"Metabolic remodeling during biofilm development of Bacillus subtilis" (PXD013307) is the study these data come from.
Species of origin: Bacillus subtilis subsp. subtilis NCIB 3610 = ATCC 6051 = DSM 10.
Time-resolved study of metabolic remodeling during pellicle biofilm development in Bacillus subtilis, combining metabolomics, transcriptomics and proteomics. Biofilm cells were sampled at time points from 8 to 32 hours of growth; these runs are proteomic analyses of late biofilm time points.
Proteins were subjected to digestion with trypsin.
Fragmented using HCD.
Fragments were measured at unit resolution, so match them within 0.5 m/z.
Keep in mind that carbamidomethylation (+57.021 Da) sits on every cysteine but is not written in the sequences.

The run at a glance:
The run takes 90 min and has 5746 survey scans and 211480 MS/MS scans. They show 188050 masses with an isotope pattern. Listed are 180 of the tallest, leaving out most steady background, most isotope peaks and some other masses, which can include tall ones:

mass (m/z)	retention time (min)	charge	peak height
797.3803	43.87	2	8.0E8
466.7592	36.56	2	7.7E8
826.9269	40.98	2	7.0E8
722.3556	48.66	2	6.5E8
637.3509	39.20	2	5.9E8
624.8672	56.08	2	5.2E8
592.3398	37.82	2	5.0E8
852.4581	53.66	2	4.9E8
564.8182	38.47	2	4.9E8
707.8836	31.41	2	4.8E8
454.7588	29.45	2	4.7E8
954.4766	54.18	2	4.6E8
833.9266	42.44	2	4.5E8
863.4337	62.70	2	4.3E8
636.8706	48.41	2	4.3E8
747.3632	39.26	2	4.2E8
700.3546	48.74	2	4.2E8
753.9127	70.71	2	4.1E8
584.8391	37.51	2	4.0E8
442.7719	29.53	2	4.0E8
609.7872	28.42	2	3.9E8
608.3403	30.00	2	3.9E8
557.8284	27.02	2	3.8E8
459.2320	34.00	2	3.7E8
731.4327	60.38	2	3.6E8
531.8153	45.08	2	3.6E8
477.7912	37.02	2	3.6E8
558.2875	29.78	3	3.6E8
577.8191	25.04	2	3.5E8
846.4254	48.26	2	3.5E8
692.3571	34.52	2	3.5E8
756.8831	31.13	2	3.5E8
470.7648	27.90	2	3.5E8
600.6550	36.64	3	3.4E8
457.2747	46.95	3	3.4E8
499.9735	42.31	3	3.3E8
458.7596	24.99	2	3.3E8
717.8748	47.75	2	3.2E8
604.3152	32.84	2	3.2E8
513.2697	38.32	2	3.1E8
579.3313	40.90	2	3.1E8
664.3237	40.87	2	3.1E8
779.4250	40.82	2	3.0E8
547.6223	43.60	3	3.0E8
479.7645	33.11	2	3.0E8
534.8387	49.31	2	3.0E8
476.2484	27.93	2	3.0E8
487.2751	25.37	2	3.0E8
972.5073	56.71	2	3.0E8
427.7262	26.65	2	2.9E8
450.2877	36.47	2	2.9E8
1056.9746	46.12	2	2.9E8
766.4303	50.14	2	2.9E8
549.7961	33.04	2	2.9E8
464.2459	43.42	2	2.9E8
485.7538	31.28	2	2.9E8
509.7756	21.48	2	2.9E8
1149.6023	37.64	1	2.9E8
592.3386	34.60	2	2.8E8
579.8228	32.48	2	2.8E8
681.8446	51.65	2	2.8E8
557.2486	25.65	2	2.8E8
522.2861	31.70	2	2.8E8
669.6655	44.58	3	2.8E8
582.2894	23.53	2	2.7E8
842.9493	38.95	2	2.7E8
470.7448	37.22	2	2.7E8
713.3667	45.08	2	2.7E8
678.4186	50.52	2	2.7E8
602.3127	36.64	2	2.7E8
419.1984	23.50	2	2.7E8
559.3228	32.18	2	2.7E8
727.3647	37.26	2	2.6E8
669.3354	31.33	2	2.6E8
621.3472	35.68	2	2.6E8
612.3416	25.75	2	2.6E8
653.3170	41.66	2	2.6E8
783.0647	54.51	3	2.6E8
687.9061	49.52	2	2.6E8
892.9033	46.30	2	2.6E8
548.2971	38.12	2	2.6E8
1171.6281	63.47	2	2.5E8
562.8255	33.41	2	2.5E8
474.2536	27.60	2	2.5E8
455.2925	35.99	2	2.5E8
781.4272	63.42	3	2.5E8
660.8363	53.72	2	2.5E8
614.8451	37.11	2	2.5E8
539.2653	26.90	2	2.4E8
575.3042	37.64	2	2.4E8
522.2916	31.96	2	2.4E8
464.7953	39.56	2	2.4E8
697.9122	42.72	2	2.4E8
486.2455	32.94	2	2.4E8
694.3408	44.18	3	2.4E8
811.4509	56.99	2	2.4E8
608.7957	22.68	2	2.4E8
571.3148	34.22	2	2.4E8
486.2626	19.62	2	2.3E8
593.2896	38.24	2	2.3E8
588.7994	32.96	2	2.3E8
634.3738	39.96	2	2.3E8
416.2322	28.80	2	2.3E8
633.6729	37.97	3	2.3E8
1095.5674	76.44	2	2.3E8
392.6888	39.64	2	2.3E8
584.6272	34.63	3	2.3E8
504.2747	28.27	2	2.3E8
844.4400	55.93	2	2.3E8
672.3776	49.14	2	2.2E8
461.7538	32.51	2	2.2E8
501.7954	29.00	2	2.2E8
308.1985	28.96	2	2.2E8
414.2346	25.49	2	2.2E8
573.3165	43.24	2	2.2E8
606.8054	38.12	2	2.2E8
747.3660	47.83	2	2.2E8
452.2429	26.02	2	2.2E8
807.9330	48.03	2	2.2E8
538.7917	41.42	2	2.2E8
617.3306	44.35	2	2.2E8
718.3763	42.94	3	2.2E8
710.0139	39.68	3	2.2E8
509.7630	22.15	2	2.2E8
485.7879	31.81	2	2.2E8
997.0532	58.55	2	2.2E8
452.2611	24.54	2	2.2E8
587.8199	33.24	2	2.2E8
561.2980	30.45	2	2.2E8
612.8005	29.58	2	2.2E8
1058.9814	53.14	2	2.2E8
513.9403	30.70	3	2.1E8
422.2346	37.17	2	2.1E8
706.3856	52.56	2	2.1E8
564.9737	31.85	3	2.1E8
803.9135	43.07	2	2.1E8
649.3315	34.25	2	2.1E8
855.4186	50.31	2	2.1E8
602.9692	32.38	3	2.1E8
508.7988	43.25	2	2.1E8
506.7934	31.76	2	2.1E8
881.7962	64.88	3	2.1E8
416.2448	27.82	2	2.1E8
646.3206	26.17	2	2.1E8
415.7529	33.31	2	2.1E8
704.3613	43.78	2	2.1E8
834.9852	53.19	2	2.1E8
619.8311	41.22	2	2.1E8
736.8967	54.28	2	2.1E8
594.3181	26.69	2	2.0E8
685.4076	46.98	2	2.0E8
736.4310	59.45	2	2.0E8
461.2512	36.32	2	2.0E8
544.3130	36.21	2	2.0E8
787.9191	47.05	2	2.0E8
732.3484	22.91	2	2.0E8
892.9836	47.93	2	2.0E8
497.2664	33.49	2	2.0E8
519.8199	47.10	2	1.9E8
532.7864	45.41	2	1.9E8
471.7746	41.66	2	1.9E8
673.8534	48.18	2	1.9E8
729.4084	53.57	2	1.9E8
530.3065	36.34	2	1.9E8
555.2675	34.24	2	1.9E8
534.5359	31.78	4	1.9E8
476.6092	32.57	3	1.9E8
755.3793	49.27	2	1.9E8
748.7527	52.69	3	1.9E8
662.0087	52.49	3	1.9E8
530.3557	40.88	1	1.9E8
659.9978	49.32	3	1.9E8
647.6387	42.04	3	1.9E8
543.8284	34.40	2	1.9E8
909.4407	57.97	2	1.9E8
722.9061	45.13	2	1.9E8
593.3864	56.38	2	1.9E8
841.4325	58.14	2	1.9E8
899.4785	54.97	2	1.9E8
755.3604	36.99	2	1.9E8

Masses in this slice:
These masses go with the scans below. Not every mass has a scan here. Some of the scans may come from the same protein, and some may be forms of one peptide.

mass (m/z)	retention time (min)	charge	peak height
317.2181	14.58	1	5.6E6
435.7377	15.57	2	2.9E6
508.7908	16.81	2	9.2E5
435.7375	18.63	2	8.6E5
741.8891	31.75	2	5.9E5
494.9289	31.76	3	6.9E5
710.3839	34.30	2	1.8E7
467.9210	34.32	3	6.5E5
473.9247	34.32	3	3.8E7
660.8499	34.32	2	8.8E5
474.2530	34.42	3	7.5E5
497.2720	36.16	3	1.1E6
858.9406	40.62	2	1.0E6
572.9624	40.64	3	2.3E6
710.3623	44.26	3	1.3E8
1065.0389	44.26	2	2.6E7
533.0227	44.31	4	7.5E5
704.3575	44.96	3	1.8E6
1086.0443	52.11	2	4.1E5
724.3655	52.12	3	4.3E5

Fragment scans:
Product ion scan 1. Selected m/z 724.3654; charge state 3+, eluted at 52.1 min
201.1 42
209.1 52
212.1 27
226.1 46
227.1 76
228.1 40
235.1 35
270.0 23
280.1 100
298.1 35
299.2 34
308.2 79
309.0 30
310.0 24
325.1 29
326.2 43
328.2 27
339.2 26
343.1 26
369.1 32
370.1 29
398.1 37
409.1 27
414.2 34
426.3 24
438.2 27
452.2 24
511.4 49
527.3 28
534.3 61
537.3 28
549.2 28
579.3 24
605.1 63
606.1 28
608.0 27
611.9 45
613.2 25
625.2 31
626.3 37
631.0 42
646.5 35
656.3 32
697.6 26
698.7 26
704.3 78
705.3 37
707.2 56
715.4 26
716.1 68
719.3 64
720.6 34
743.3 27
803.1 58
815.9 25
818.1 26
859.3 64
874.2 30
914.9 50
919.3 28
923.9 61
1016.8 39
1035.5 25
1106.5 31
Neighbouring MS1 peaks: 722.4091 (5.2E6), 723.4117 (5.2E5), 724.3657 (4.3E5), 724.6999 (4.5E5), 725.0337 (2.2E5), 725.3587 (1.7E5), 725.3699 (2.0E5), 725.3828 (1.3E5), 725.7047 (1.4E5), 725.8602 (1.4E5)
Match: (ac)-PSVESFELDHNAVVAPYVR [very high, 99%]
Assigned peaks: 704.3 -> y6; 227.1 -> b2; 605.1 -> y5; 923.9 -> y16^2; 534.3 -> y4; 326.2 -> b3; 1016.8 -> y18^2; 705.3 -> y6 isotope; 298.1 -> a3; 874.2 -> y8; 606.1 -> y5 isotope; 818.1 -> b7; 452.2 -> y12^3

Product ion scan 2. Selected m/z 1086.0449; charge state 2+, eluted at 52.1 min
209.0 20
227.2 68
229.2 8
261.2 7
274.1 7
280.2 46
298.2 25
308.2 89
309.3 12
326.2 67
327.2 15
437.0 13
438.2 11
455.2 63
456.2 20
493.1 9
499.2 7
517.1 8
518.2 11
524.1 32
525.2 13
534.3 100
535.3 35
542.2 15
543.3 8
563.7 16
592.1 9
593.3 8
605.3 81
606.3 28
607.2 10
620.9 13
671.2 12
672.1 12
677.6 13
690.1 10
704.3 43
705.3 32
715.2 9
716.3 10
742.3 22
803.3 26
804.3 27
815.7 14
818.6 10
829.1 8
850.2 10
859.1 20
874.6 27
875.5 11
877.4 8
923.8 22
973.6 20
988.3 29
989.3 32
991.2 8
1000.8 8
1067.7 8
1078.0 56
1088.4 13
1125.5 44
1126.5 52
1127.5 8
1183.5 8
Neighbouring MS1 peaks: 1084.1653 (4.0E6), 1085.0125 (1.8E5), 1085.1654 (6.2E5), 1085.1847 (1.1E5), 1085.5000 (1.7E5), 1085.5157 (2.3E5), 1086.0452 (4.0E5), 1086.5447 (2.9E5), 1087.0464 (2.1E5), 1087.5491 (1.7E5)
The same neutral mass as scan 1, at another charge and at about the same time. Recurring here: scan 1's b2, b3, y4, y5, y6 and y8.
Match: (ac)-PSVESFELDHNAVVAPYVR [very high, 99%]
Assigned peaks: 534.3 -> y4; 308.2 -> b3-H2O; 605.3 -> y5; 227.2 -> b2; 326.2 -> b3; 455.2 -> b4; 1078.0 -> parent-NH3^2; 1125.5 -> y10; 704.3 -> y6; 535.3 -> y4 isotope; 524.1 -> b5-H2O; 988.3 -> y9; 606.3 -> y5 isotope; 874.6 -> y8; 803.3 -> y7; 298.2 -> a3; 456.2 -> b4 isotope; 209.0 -> b2-H2O; 859.1 -> y15^2 or b16-H2O^2; 542.2 -> b5; 815.7 -> y14^2; 437.0 -> y3 or b4-H2O; 677.6 -> y12^2; 525.2 -> b5-H2O isotope; 620.9 -> y11^2; 671.2 -> b6-H2O; 875.5 -> y8 isotope; 1183.5 -> b10; 517.1 -> y4-NH3; 274.1 -> y2

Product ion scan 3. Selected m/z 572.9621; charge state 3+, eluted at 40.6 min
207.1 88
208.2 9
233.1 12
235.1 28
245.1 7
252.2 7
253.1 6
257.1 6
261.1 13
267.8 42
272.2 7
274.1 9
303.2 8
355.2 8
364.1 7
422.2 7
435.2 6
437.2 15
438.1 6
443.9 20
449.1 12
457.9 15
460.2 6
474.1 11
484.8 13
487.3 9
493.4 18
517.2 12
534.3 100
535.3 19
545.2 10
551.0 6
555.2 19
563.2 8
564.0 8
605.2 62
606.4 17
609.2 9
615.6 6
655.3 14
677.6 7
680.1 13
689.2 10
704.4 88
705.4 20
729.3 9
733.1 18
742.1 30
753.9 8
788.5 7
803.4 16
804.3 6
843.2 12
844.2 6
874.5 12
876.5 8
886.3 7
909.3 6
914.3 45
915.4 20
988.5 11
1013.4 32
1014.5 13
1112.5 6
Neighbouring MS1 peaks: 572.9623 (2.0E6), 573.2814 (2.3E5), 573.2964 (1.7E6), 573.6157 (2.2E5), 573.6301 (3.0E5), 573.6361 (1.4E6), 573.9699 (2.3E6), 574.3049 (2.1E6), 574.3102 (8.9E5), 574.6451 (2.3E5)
Against scan 1, the neutral mass is about 454.21 Da lighter. Recurring here: that scan's y4, y5, y6 and y8. Shifted by that mass: scan 1's b7 to 364.1 (b3 here).
Match: SFELDHNAVVAPYVR [very high, 99%]
Assigned peaks: 534.3 -> y4; 207.1 -> a2; 704.4 -> y6; 605.2 -> y5; 914.3 -> b8; 267.8 -> y4^2; 1013.4 -> b9; 742.1 -> y13^2; 235.1 -> b2; 705.4 -> y6 isotope; 915.4 -> b8 isotope; 535.3 -> y4 isotope; 606.4 -> y5 isotope; 803.4 -> y7; 457.9 -> b8^2; 437.2 -> y3; 1014.5 -> b9 isotope; 843.2 -> b7; 874.5 -> y8; 517.2 -> y4-NH3; 988.5 -> y9; 729.3 -> b6; 274.1 -> y2; 563.2 -> y10^2; 303.2 -> y5^2; 364.1 -> b3; 422.2 -> b7^2; 677.6 -> y12^2; 1112.5 -> b10; 844.2 -> b7 isotope; 257.1 -> y2-NH3; 804.3 -> y7 isotope

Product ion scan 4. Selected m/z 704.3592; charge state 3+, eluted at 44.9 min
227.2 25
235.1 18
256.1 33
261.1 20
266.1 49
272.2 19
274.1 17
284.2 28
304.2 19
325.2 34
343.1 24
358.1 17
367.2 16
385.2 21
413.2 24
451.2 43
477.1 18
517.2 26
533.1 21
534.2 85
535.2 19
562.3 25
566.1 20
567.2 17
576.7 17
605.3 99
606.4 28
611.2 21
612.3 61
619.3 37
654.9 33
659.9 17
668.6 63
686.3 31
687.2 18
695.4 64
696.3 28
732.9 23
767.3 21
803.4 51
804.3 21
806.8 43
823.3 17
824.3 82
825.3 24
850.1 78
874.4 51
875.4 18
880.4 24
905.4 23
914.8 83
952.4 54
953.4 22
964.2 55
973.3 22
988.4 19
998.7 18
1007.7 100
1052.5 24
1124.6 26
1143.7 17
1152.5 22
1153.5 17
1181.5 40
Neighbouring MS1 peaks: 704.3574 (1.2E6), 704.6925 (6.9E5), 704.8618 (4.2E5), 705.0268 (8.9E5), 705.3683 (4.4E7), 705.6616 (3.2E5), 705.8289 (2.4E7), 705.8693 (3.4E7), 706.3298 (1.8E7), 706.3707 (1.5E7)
Relative to scan 1, the neutral mass is about 60.02 Da lighter. Recurring here: scan 1's y4, y5 and y8.
Match: PSVESFELD(-h2o)HNAVVAPYVR [moderate, 80%]; alternatively PSVESFE(-h2o)LDHNAVVAPYVR [very low, 5%]
Localization is not certain.
Assigned peaks for the leading candidate: 1007.7 -> y18^2; 605.3 -> y5; 534.2 -> y4; 914.8 -> y16^2; 850.1 -> y15^2; 695.4 -> b13-H2O^2; 668.6 -> y12^2; 612.3 -> y11^2; 964.2 -> y17^2; 803.4 -> y7; 874.4 -> y8; 806.8 -> y14^2; 619.3 -> b11^2; 256.1 -> a3 or y2-H2O; 654.9 -> b12^2; 686.3 -> y6-H2O; 284.2 -> b3; 606.4 -> y5 isotope; 517.2 -> y4-NH3; 562.3 -> b10^2; 413.2 -> b4; 732.9 -> y13^2; 905.4 -> y16-H2O^2; 804.3 -> y7 isotope; 988.4 -> y9; 535.2 -> y4 isotope; 875.4 -> y8 isotope; 274.1 -> y2

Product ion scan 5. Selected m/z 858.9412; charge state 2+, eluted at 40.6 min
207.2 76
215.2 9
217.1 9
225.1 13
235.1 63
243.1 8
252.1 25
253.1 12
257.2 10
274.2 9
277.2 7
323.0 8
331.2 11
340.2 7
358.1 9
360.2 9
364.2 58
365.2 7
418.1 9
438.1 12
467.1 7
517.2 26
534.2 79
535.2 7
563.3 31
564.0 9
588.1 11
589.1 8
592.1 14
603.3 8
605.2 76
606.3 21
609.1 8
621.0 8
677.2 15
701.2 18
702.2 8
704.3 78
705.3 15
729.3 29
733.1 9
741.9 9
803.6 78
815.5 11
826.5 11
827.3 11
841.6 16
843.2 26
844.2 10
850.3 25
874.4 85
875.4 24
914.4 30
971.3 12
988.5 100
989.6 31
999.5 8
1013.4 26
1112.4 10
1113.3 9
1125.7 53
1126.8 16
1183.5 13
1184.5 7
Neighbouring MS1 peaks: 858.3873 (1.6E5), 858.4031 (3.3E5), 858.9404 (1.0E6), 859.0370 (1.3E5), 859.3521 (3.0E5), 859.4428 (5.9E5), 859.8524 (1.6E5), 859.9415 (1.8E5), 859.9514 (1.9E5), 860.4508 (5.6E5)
The same neutral mass as scan 3, at another charge and at about the same time. Recurring here: that scan's y4, y5, y6, y7, y8, y9, y10^2 and y13^2.
Match: SFELDHNAVVAPYVR [very high, 99%]
Assigned peaks: 988.5 -> y9; 874.4 -> y8; 534.2 -> y4; 803.6 -> y7; 704.3 -> y6; 605.2 -> y5; 207.2 -> a2; 235.1 -> b2; 364.2 -> b3; 1125.7 -> y10; 989.6 -> y9 isotope; 563.3 -> y10^2; 914.4 -> b8; 729.3 -> b6; 517.2 -> y4-NH3; 1013.4 -> b9; 843.2 -> b7; 875.4 -> y8 isotope; 606.3 -> y5 isotope; 701.2 -> a6; 1126.8 -> y10 isotope; 705.3 -> y6 isotope; 592.1 -> b5; 1183.5 -> b11; 438.1 -> y8^2; 257.2 -> y2-NH3; 1112.4 -> b10; 844.2 -> b7 isotope; 274.2 -> y2; 741.9 -> y13^2; 217.1 -> b2-H2O; 621.0 -> y11^2; 1184.5 -> b11 isotope; 535.2 -> y4 isotope; 365.2 -> b3 isotope

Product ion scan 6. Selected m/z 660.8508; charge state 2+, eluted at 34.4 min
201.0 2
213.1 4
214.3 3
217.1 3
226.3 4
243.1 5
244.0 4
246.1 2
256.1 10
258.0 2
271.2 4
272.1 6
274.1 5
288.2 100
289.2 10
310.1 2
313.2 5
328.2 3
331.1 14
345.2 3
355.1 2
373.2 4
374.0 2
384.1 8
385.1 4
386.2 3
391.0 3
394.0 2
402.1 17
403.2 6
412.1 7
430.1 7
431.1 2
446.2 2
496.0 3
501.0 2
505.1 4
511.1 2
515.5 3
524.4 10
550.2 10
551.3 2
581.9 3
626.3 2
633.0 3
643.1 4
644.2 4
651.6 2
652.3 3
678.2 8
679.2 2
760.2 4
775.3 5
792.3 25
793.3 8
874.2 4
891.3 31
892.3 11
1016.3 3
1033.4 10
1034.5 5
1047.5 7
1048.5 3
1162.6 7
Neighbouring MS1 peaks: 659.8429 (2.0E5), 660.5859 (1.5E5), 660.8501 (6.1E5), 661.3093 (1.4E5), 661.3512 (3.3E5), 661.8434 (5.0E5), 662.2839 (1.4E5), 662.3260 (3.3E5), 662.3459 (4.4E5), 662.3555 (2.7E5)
Match: GTDGVVNKFDIR [very high, 99%]
Assigned peaks: 288.2 -> y2; 891.3 -> y7; 792.3 -> y6; 402.1 -> a5; 331.1 -> b4; 892.3 -> y7 isotope; 524.4 -> y9^2; 1033.4 -> b10; 550.2 -> y4; 256.1 -> b3-H2O; 793.3 -> y6 isotope; 678.2 -> y5; 412.1 -> b5-H2O; 1047.5 -> y9; 430.1 -> b5; 1162.6 -> y10; 403.2 -> y3; 274.1 -> b3; 1034.5 -> b10 isotope; 271.2 -> y2-NH3; 1048.5 -> y9 isotope; 679.2 -> y5 isotope; 551.3 -> y4 isotope; 446.2 -> y7^2; 246.1 -> a3; 511.1 -> b6-H2O; 431.1 -> b5 isotope; 626.3 -> b7-NH3

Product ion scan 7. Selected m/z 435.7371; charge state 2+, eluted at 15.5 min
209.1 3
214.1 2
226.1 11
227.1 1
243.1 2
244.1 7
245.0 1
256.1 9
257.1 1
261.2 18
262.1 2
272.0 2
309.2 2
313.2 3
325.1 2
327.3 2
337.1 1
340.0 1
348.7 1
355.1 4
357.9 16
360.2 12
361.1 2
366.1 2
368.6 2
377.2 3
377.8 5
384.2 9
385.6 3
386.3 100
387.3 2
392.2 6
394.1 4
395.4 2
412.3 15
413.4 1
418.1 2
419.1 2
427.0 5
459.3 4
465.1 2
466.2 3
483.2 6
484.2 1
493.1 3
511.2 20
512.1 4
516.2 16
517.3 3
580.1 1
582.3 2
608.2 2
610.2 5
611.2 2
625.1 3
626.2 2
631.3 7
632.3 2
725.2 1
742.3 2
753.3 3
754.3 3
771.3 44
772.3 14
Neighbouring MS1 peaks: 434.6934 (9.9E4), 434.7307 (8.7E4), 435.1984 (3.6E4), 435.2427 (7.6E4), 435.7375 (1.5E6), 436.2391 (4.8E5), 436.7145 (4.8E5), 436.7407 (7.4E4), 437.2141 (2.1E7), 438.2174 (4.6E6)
Match: VGT(-h2o)DGVVNK [high, 85%]
Assigned peaks: 386.3 -> y8^2; 771.3 -> y8; 511.2 -> b6; 261.2 -> y2; 357.9 -> y7^2; 516.2 -> y5; 412.3 -> b5; 772.3 -> y8 isotope; 360.2 -> y3; 384.2 -> a5; 631.3 -> y6; 244.1 -> y2-NH3; 483.2 -> a6; 610.2 -> b7; 512.1 -> b6 isotope; 459.3 -> y4; 355.1 -> b4; 394.1 -> b5-H2O; 517.3 -> y5 isotope; 493.1 -> b6-H2O; 754.3 -> y8-NH3; 753.3 -> y8-H2O; 632.3 -> y6 isotope; 361.1 -> y3 isotope; 611.2 -> b7 isotope; 413.4 -> b5 isotope

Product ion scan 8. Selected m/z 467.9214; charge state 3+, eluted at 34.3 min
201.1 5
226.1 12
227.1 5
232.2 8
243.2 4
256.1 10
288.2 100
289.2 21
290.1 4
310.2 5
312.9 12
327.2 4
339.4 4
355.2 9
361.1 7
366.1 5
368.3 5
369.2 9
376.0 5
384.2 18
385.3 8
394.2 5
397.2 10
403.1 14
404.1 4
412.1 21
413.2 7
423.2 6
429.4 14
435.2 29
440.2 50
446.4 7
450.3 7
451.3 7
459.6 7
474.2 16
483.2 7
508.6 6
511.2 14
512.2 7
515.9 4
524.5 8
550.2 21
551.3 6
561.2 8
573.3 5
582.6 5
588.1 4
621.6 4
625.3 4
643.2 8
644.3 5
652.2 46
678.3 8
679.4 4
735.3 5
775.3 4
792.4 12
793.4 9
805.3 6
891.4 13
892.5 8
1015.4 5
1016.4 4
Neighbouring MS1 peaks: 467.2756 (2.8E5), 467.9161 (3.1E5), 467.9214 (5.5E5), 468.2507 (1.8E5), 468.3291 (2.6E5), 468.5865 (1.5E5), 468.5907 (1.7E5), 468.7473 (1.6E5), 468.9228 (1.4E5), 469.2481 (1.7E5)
Against scan 7, the neutral mass is about 531.28 Da heavier. Recurring here: scan 7's b4, b5 and b6. Moved by the same mass, divided by the ion's charge: scan 7's y2 to 792.4 (y6 here), y3 to 891.4 (y7 here), y8^2 to 652.2 (y12^2 here).
Match: VGT(-h2o)DGVVNKFDIR [low, 55%]; alternatively VGTD(-h2o)GVVNKFDIR [very low, 35%]
Localization is not certain.
Assigned peaks for the leading candidate: 288.2 -> y2; 652.2 -> y12^2; 435.2 -> y12^3; 412.1 -> b5; 550.2 -> y4; 384.2 -> a5; 403.1 -> y3; 511.2 -> b6; 891.4 -> y7; 792.4 -> y6; 256.1 -> b6^2; 397.2 -> y6^2; 355.2 -> b4; 524.5 -> y9^2; 892.5 -> y7 isotope; 678.3 -> y5; 413.2 -> b5 isotope; 446.4 -> y7^2; 551.3 -> y4 isotope; 394.2 -> b5-H2O; 775.3 -> y6-NH3; 404.1 -> y3 isotope; 679.4 -> y5 isotope

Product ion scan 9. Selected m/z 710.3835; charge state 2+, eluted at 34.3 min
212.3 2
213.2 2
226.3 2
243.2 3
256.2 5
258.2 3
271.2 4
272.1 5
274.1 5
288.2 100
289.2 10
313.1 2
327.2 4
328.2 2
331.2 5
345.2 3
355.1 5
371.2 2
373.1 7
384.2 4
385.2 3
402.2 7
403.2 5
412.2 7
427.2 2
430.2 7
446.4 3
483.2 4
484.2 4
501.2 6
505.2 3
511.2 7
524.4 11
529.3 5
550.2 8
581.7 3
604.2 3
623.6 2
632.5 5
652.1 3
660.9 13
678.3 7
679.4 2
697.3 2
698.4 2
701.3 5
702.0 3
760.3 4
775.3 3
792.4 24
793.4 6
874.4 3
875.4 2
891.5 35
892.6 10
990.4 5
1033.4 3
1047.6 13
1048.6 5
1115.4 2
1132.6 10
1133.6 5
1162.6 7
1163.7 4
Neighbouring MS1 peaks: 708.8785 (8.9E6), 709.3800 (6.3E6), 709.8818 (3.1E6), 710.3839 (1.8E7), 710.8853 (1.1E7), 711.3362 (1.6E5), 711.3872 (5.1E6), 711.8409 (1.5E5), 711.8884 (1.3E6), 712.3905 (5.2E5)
Compared with scan 6, the neutral mass is about 99.07 Da heavier. The two peak together, so the shorter may have broken off the longer in the ion source. The peaks in common include scan 6's y3, y4, y5, y6, y7, y9, y9^2 and y10. Shifted by that mass: that scan's b3 to 373.1 (b4 here), b4 to 430.2 (b5 here), b5 to 529.3 (b6 here), b10 to 1132.6 (b11 here).
Match: VGTDGVVNKFDIR [very high, 99%]
Assigned peaks: 288.2 -> y2; 891.5 -> y7; 792.4 -> y6; 1047.6 -> y9; 660.9 -> y12^2; 524.4 -> y9^2; 1132.6 -> b11; 892.6 -> y7 isotope; 550.2 -> y4; 678.3 -> y5; 412.2 -> b5-H2O; 511.2 -> b6-H2O; 1162.6 -> y10; 373.1 -> b4; 402.2 -> a5; 430.2 -> b5; 793.4 -> y6 isotope; 501.2 -> a6; 529.3 -> b6; 403.2 -> y3; 1048.6 -> y9 isotope; 1133.6 -> b11 isotope; 355.1 -> b4-H2O; 271.2 -> y2-NH3; 1163.7 -> y10 isotope; 258.2 -> b3; 345.2 -> a4; 679.4 -> y5 isotope; 1115.4 -> b11-NH3

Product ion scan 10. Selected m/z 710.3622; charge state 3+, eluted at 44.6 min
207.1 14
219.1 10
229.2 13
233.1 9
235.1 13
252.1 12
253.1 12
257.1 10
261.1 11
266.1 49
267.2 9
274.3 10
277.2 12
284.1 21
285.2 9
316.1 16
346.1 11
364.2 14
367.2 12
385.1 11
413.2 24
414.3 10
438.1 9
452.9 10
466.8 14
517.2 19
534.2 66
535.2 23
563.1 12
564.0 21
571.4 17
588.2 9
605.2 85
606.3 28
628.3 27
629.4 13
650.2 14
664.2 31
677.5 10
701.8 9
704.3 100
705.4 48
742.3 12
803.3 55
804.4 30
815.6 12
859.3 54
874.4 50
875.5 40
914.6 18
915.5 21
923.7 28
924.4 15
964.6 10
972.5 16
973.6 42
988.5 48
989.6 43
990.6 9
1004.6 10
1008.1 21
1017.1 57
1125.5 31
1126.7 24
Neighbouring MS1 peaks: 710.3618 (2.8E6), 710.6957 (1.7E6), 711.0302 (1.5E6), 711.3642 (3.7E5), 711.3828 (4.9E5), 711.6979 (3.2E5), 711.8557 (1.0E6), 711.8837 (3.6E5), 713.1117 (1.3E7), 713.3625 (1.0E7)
Relative to scan 1, the neutral mass is about 42.01 Da lighter. Shared peaks include that scan's y4, y5, y6 and y8. Moved by the same mass: that scan's b3 to 284.1.
Match: PSVESFELDHNAVVAPYVR [very high, 99%]
Assigned peaks: 704.3 -> y6; 605.2 -> y5; 534.2 -> y4; 803.3 -> y7; 859.3 -> y15^2; 874.4 -> y8; 988.5 -> y9; 705.4 -> y6 isotope; 1125.5 -> y10; 664.2 -> b12^2; 804.4 -> y7 isotope; 606.3 -> y5 isotope; 628.3 -> b11^2; 413.2 -> b4; 1126.7 -> y10 isotope; 535.2 -> y4 isotope; 284.1 -> b3; 517.2 -> y4-NH3; 914.6 -> y16-H2O^2; 571.4 -> b10^2; 742.3 -> y13^2; 815.6 -> y14^2; 385.1 -> a4; 677.5 -> y12^2; 219.1 -> y3^2; 257.1 -> y2-NH3; 588.2 -> y5-NH3

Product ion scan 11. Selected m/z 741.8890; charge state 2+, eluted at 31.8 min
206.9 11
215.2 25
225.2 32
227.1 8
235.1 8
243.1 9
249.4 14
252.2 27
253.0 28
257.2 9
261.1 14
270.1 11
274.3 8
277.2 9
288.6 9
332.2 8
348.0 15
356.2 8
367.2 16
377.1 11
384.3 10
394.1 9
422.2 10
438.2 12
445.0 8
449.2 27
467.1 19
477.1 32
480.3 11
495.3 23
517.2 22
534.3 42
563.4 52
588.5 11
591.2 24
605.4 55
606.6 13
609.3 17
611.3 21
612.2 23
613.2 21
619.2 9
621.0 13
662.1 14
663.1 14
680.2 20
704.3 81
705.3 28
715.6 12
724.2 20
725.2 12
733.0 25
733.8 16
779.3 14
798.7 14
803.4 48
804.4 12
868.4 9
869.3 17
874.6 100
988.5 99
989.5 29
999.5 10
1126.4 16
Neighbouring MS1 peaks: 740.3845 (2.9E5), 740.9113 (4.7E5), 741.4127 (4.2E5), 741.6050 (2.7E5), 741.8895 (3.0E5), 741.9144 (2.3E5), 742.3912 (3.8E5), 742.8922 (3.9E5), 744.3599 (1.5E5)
Compared with scan 3, the neutral mass is about 234.10 Da lighter. The peaks in common include that scan's y2, y4, y5, y6, y7, y8, y9 and y10^2. Moved by the same mass: scan 3's b6 to 495.3 (b4 here), b7 to 609.3 (b5 here), b8 to 680.2 (b6 here), b9 to 779.3 (b7 here).
Match: ELDHNAVVAPYVR [very high, 99%]
Assigned peaks: 874.6 -> y8; 988.5 -> y9; 704.3 -> y6; 605.4 -> y5; 563.4 -> y10^2; 803.4 -> y7; 534.3 -> y4; 477.1 -> b4-H2O; 225.2 -> b2-H2O; 989.5 -> y9 isotope; 705.3 -> y6 isotope; 733.0 -> parent-H2O^2; 215.2 -> a2; 591.2 -> b5-H2O; 495.3 -> b4; 517.2 -> y4-NH3; 680.2 -> b6; 609.3 -> b5; 779.3 -> b7; 621.0 -> y11^2; 804.4 -> y7 isotope; 257.2 -> y2-NH3; 243.1 -> b2; 274.3 -> y2

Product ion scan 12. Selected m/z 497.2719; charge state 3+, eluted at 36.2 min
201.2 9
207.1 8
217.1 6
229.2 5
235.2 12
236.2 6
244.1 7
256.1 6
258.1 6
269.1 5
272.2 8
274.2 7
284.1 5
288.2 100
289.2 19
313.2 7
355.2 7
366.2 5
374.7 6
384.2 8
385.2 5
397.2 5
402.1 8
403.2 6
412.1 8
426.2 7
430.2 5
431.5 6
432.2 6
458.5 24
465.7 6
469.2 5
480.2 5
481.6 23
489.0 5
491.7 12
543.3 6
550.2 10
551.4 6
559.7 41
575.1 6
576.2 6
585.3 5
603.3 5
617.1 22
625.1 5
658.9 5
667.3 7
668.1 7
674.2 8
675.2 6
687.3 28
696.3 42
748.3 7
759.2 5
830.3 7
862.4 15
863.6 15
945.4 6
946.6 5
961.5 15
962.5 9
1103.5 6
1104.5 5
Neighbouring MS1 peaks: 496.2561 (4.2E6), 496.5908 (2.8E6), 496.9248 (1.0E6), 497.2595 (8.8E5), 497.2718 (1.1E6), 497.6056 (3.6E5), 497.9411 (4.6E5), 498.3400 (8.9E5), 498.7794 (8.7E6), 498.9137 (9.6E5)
Relative to scan 9, this peptide measures about 70.04 Da heavier. Recurring here: scan 9's b3, b5, y2 and y4. Shifted by that mass, divided by the ion's charge: scan 9's y5 to 748.3, y6 to 862.4, y7 to 961.5, y9^2 to 559.7, y12^2 to 696.3.
Match: VGTDGVVNK(but)FDIR [moderate, 65%]
Assigned peaks: 288.2 -> y2; 696.3 -> y12^2; 559.7 -> y9^2; 687.3 -> y12-NH3^2 or y12-H2O^2; 458.5 -> y12-H2O^3 or y12-NH3^3; 481.6 -> y7^2; 617.1 -> y10^2; 961.5 -> y7; 862.4 -> y6; 550.2 -> y4; 962.5 -> y7 isotope; 412.1 -> b5-H2O; 402.1 -> a5; 748.3 -> y5; 355.2 -> b4-H2O; 667.3 -> y11^2; 258.1 -> b3; 430.2 -> b5

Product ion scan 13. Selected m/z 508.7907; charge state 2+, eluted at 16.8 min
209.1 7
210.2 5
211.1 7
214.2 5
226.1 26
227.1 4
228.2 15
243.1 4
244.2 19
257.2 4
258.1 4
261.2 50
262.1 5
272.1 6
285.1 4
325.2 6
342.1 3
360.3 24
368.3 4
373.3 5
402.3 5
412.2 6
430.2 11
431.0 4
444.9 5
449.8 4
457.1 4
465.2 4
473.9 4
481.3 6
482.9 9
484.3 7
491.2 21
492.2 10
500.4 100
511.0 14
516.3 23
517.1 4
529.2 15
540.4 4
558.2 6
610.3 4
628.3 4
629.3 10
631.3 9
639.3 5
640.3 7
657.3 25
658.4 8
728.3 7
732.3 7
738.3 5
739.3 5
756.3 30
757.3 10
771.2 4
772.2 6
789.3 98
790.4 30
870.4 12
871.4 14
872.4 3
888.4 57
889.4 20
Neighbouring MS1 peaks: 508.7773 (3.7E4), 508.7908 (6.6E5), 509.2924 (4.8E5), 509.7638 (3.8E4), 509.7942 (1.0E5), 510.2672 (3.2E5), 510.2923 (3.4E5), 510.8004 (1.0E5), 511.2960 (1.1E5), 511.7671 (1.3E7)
Relative to scan 7, this peptide measures about 146.11 Da heavier. The peaks in common include that scan's y2, y3, y5 and y6. Shifted by that mass: that scan's b5 to 558.2 (b6 here), b6 to 657.3 (b7 here), b7 to 756.3 (b8 here).
Match: KVGTDGVVNK [very high, 99%]
Assigned peaks: 789.3 -> y8; 888.4 -> y9; 261.2 -> y2; 790.4 -> y8 isotope; 756.3 -> b8; 657.3 -> b7; 360.3 -> y3; 516.3 -> y5; 889.4 -> y9 isotope; 244.2 -> y2-NH3; 228.2 -> b2; 871.4 -> y9-NH3; 870.4 -> b9; 757.3 -> b8 isotope; 629.3 -> a7; 631.3 -> y6; 658.4 -> b7 isotope; 640.3 -> b7-NH3; 211.1 -> b2-NH3; 732.3 -> y7; 484.3 -> b5-NH3; 558.2 -> b6; 738.3 -> b8-H2O; 639.3 -> b7-H2O; 285.1 -> b3; 243.1 -> y2-H2O; 257.2 -> a3; 517.1 -> y5 isotope; 872.4 -> y9-NH3 isotope

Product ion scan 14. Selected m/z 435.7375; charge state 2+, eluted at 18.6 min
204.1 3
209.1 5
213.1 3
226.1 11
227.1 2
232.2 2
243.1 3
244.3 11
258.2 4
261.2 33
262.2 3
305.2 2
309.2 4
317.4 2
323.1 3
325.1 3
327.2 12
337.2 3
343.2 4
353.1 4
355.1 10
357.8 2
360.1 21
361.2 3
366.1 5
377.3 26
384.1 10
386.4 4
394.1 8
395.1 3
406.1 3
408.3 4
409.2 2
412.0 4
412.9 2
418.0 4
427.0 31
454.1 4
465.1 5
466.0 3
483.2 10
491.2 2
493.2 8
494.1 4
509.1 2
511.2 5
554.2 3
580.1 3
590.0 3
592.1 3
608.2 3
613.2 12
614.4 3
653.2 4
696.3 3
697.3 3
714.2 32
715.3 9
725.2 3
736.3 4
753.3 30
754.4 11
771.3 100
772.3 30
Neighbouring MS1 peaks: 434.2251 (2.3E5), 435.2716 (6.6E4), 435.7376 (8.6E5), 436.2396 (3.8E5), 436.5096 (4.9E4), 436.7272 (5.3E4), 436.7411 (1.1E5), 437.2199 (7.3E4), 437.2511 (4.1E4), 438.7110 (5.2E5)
Same precursor as scan 7, but 3 min later. A modification may sit on another residue here, which would move the fragments between the two sites. Shared peaks include that scan's b4, b6, y2, y3 and y8.
Match: VGTD(-h2o)GVVNK [high, 85%]
Assigned peaks: 771.3 -> y8; 261.2 -> y2; 714.2 -> y7; 427.0 -> parent-H2O^2; 772.3 -> y8 isotope; 753.3 -> y8-H2O; 377.3 -> y8-H2O^2; 360.1 -> y3; 613.2 -> y6; 754.4 -> y8-H2O isotope; 384.1 -> a5; 355.1 -> b4; 715.3 -> y7 isotope; 394.1 -> b5-H2O; 493.2 -> b6-H2O; 511.2 -> b6; 343.2 -> y3-NH3; 494.1 -> b6-H2O isotope; 337.2 -> b4-H2O; 614.4 -> y6 isotope; 697.3 -> y7-NH3; 395.1 -> b5-H2O isotope; 243.1 -> y2-H2O; 361.2 -> y3 isotope

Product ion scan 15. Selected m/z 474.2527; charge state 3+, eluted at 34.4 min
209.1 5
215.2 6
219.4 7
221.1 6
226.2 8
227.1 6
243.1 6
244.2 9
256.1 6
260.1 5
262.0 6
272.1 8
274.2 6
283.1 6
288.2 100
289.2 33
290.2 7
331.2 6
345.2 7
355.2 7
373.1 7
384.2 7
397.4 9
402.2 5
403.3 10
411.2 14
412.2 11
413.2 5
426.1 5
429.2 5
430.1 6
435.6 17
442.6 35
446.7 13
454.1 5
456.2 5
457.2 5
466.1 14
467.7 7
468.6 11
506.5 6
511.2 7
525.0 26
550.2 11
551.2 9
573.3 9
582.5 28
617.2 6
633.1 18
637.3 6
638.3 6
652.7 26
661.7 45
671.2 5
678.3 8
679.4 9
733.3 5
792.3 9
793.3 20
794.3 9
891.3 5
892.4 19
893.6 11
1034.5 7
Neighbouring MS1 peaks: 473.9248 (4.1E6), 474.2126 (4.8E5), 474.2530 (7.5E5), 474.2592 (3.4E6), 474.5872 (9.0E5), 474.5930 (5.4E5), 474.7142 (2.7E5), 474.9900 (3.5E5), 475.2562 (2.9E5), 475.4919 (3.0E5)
Against scan 9, the neutral mass is about 0.98 Da heavier. The peaks in common include scan 9's b4, b5, y2, y3, y4 and y5.
Match: VGTDGVVN(deam)KFDIR [high, 90%]
Assigned peaks: 288.2 -> y2; 661.7 -> y12^2; 582.5 -> y10^2; 525.0 -> y9^2; 793.3 -> y6; 892.4 -> y7; 633.1 -> y11^2; 446.7 -> y7^2; 550.2 -> y4; 403.3 -> y3; 573.3 -> y10-H2O^2; 397.4 -> y6^2; 794.3 -> y6 isotope; 678.3 -> y5; 373.1 -> b4; 355.2 -> b4-H2O; 511.2 -> b6-H2O; 430.1 -> b5

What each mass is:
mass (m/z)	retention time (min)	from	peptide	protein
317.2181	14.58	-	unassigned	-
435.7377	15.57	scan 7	VGT(-h2o)DGVVNK	luxS
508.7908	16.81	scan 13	KVGTDGVVNK	luxS
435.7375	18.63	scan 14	VGTD(-h2o)GVVNK	luxS
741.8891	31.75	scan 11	ELDHNAVVAPYVR	luxS
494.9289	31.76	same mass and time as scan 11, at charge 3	ELDHNAVVAPYVR	luxS
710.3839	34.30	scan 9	VGTDGVVNKFDIR	luxS
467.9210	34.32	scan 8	VGT(-h2o)DGVVNKFDIR (site uncertain)	luxS
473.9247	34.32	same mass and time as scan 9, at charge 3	VGTDGVVNKFDIR	luxS
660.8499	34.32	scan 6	GTDGVVNKFDIR	luxS
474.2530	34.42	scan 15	VGTDGVVN(deam)KFDIR	luxS
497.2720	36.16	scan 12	VGTDGVVNK(but)FDIR (uncertain)	luxS, if the peptide is right
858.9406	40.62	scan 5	SFELDHNAVVAPYVR	luxS
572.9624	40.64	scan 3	SFELDHNAVVAPYVR	luxS
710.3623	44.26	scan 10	PSVESFELDHNAVVAPYVR	luxS
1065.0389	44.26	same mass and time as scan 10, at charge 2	PSVESFELDHNAVVAPYVR	luxS
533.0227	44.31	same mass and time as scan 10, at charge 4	PSVESFELDHNAVVAPYVR	luxS
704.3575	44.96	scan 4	PSVESFELD(-h2o)HNAVVAPYVR (site uncertain)	luxS
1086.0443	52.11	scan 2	(ac)-PSVESFELDHNAVVAPYVR	luxS
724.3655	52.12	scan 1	(ac)-PSVESFELDHNAVVAPYVR	luxS

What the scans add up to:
- Scans 1, 2, 3, 4, 5, 6, 7, 8, 9, 10, 11, 13, 14 and 15: 7 peptides of S-ribosylhomocysteine lyase (luxS, O34667). These scans cover residues 2-20 and 26-39 of its 157 residues. Scan 12 may belong here too.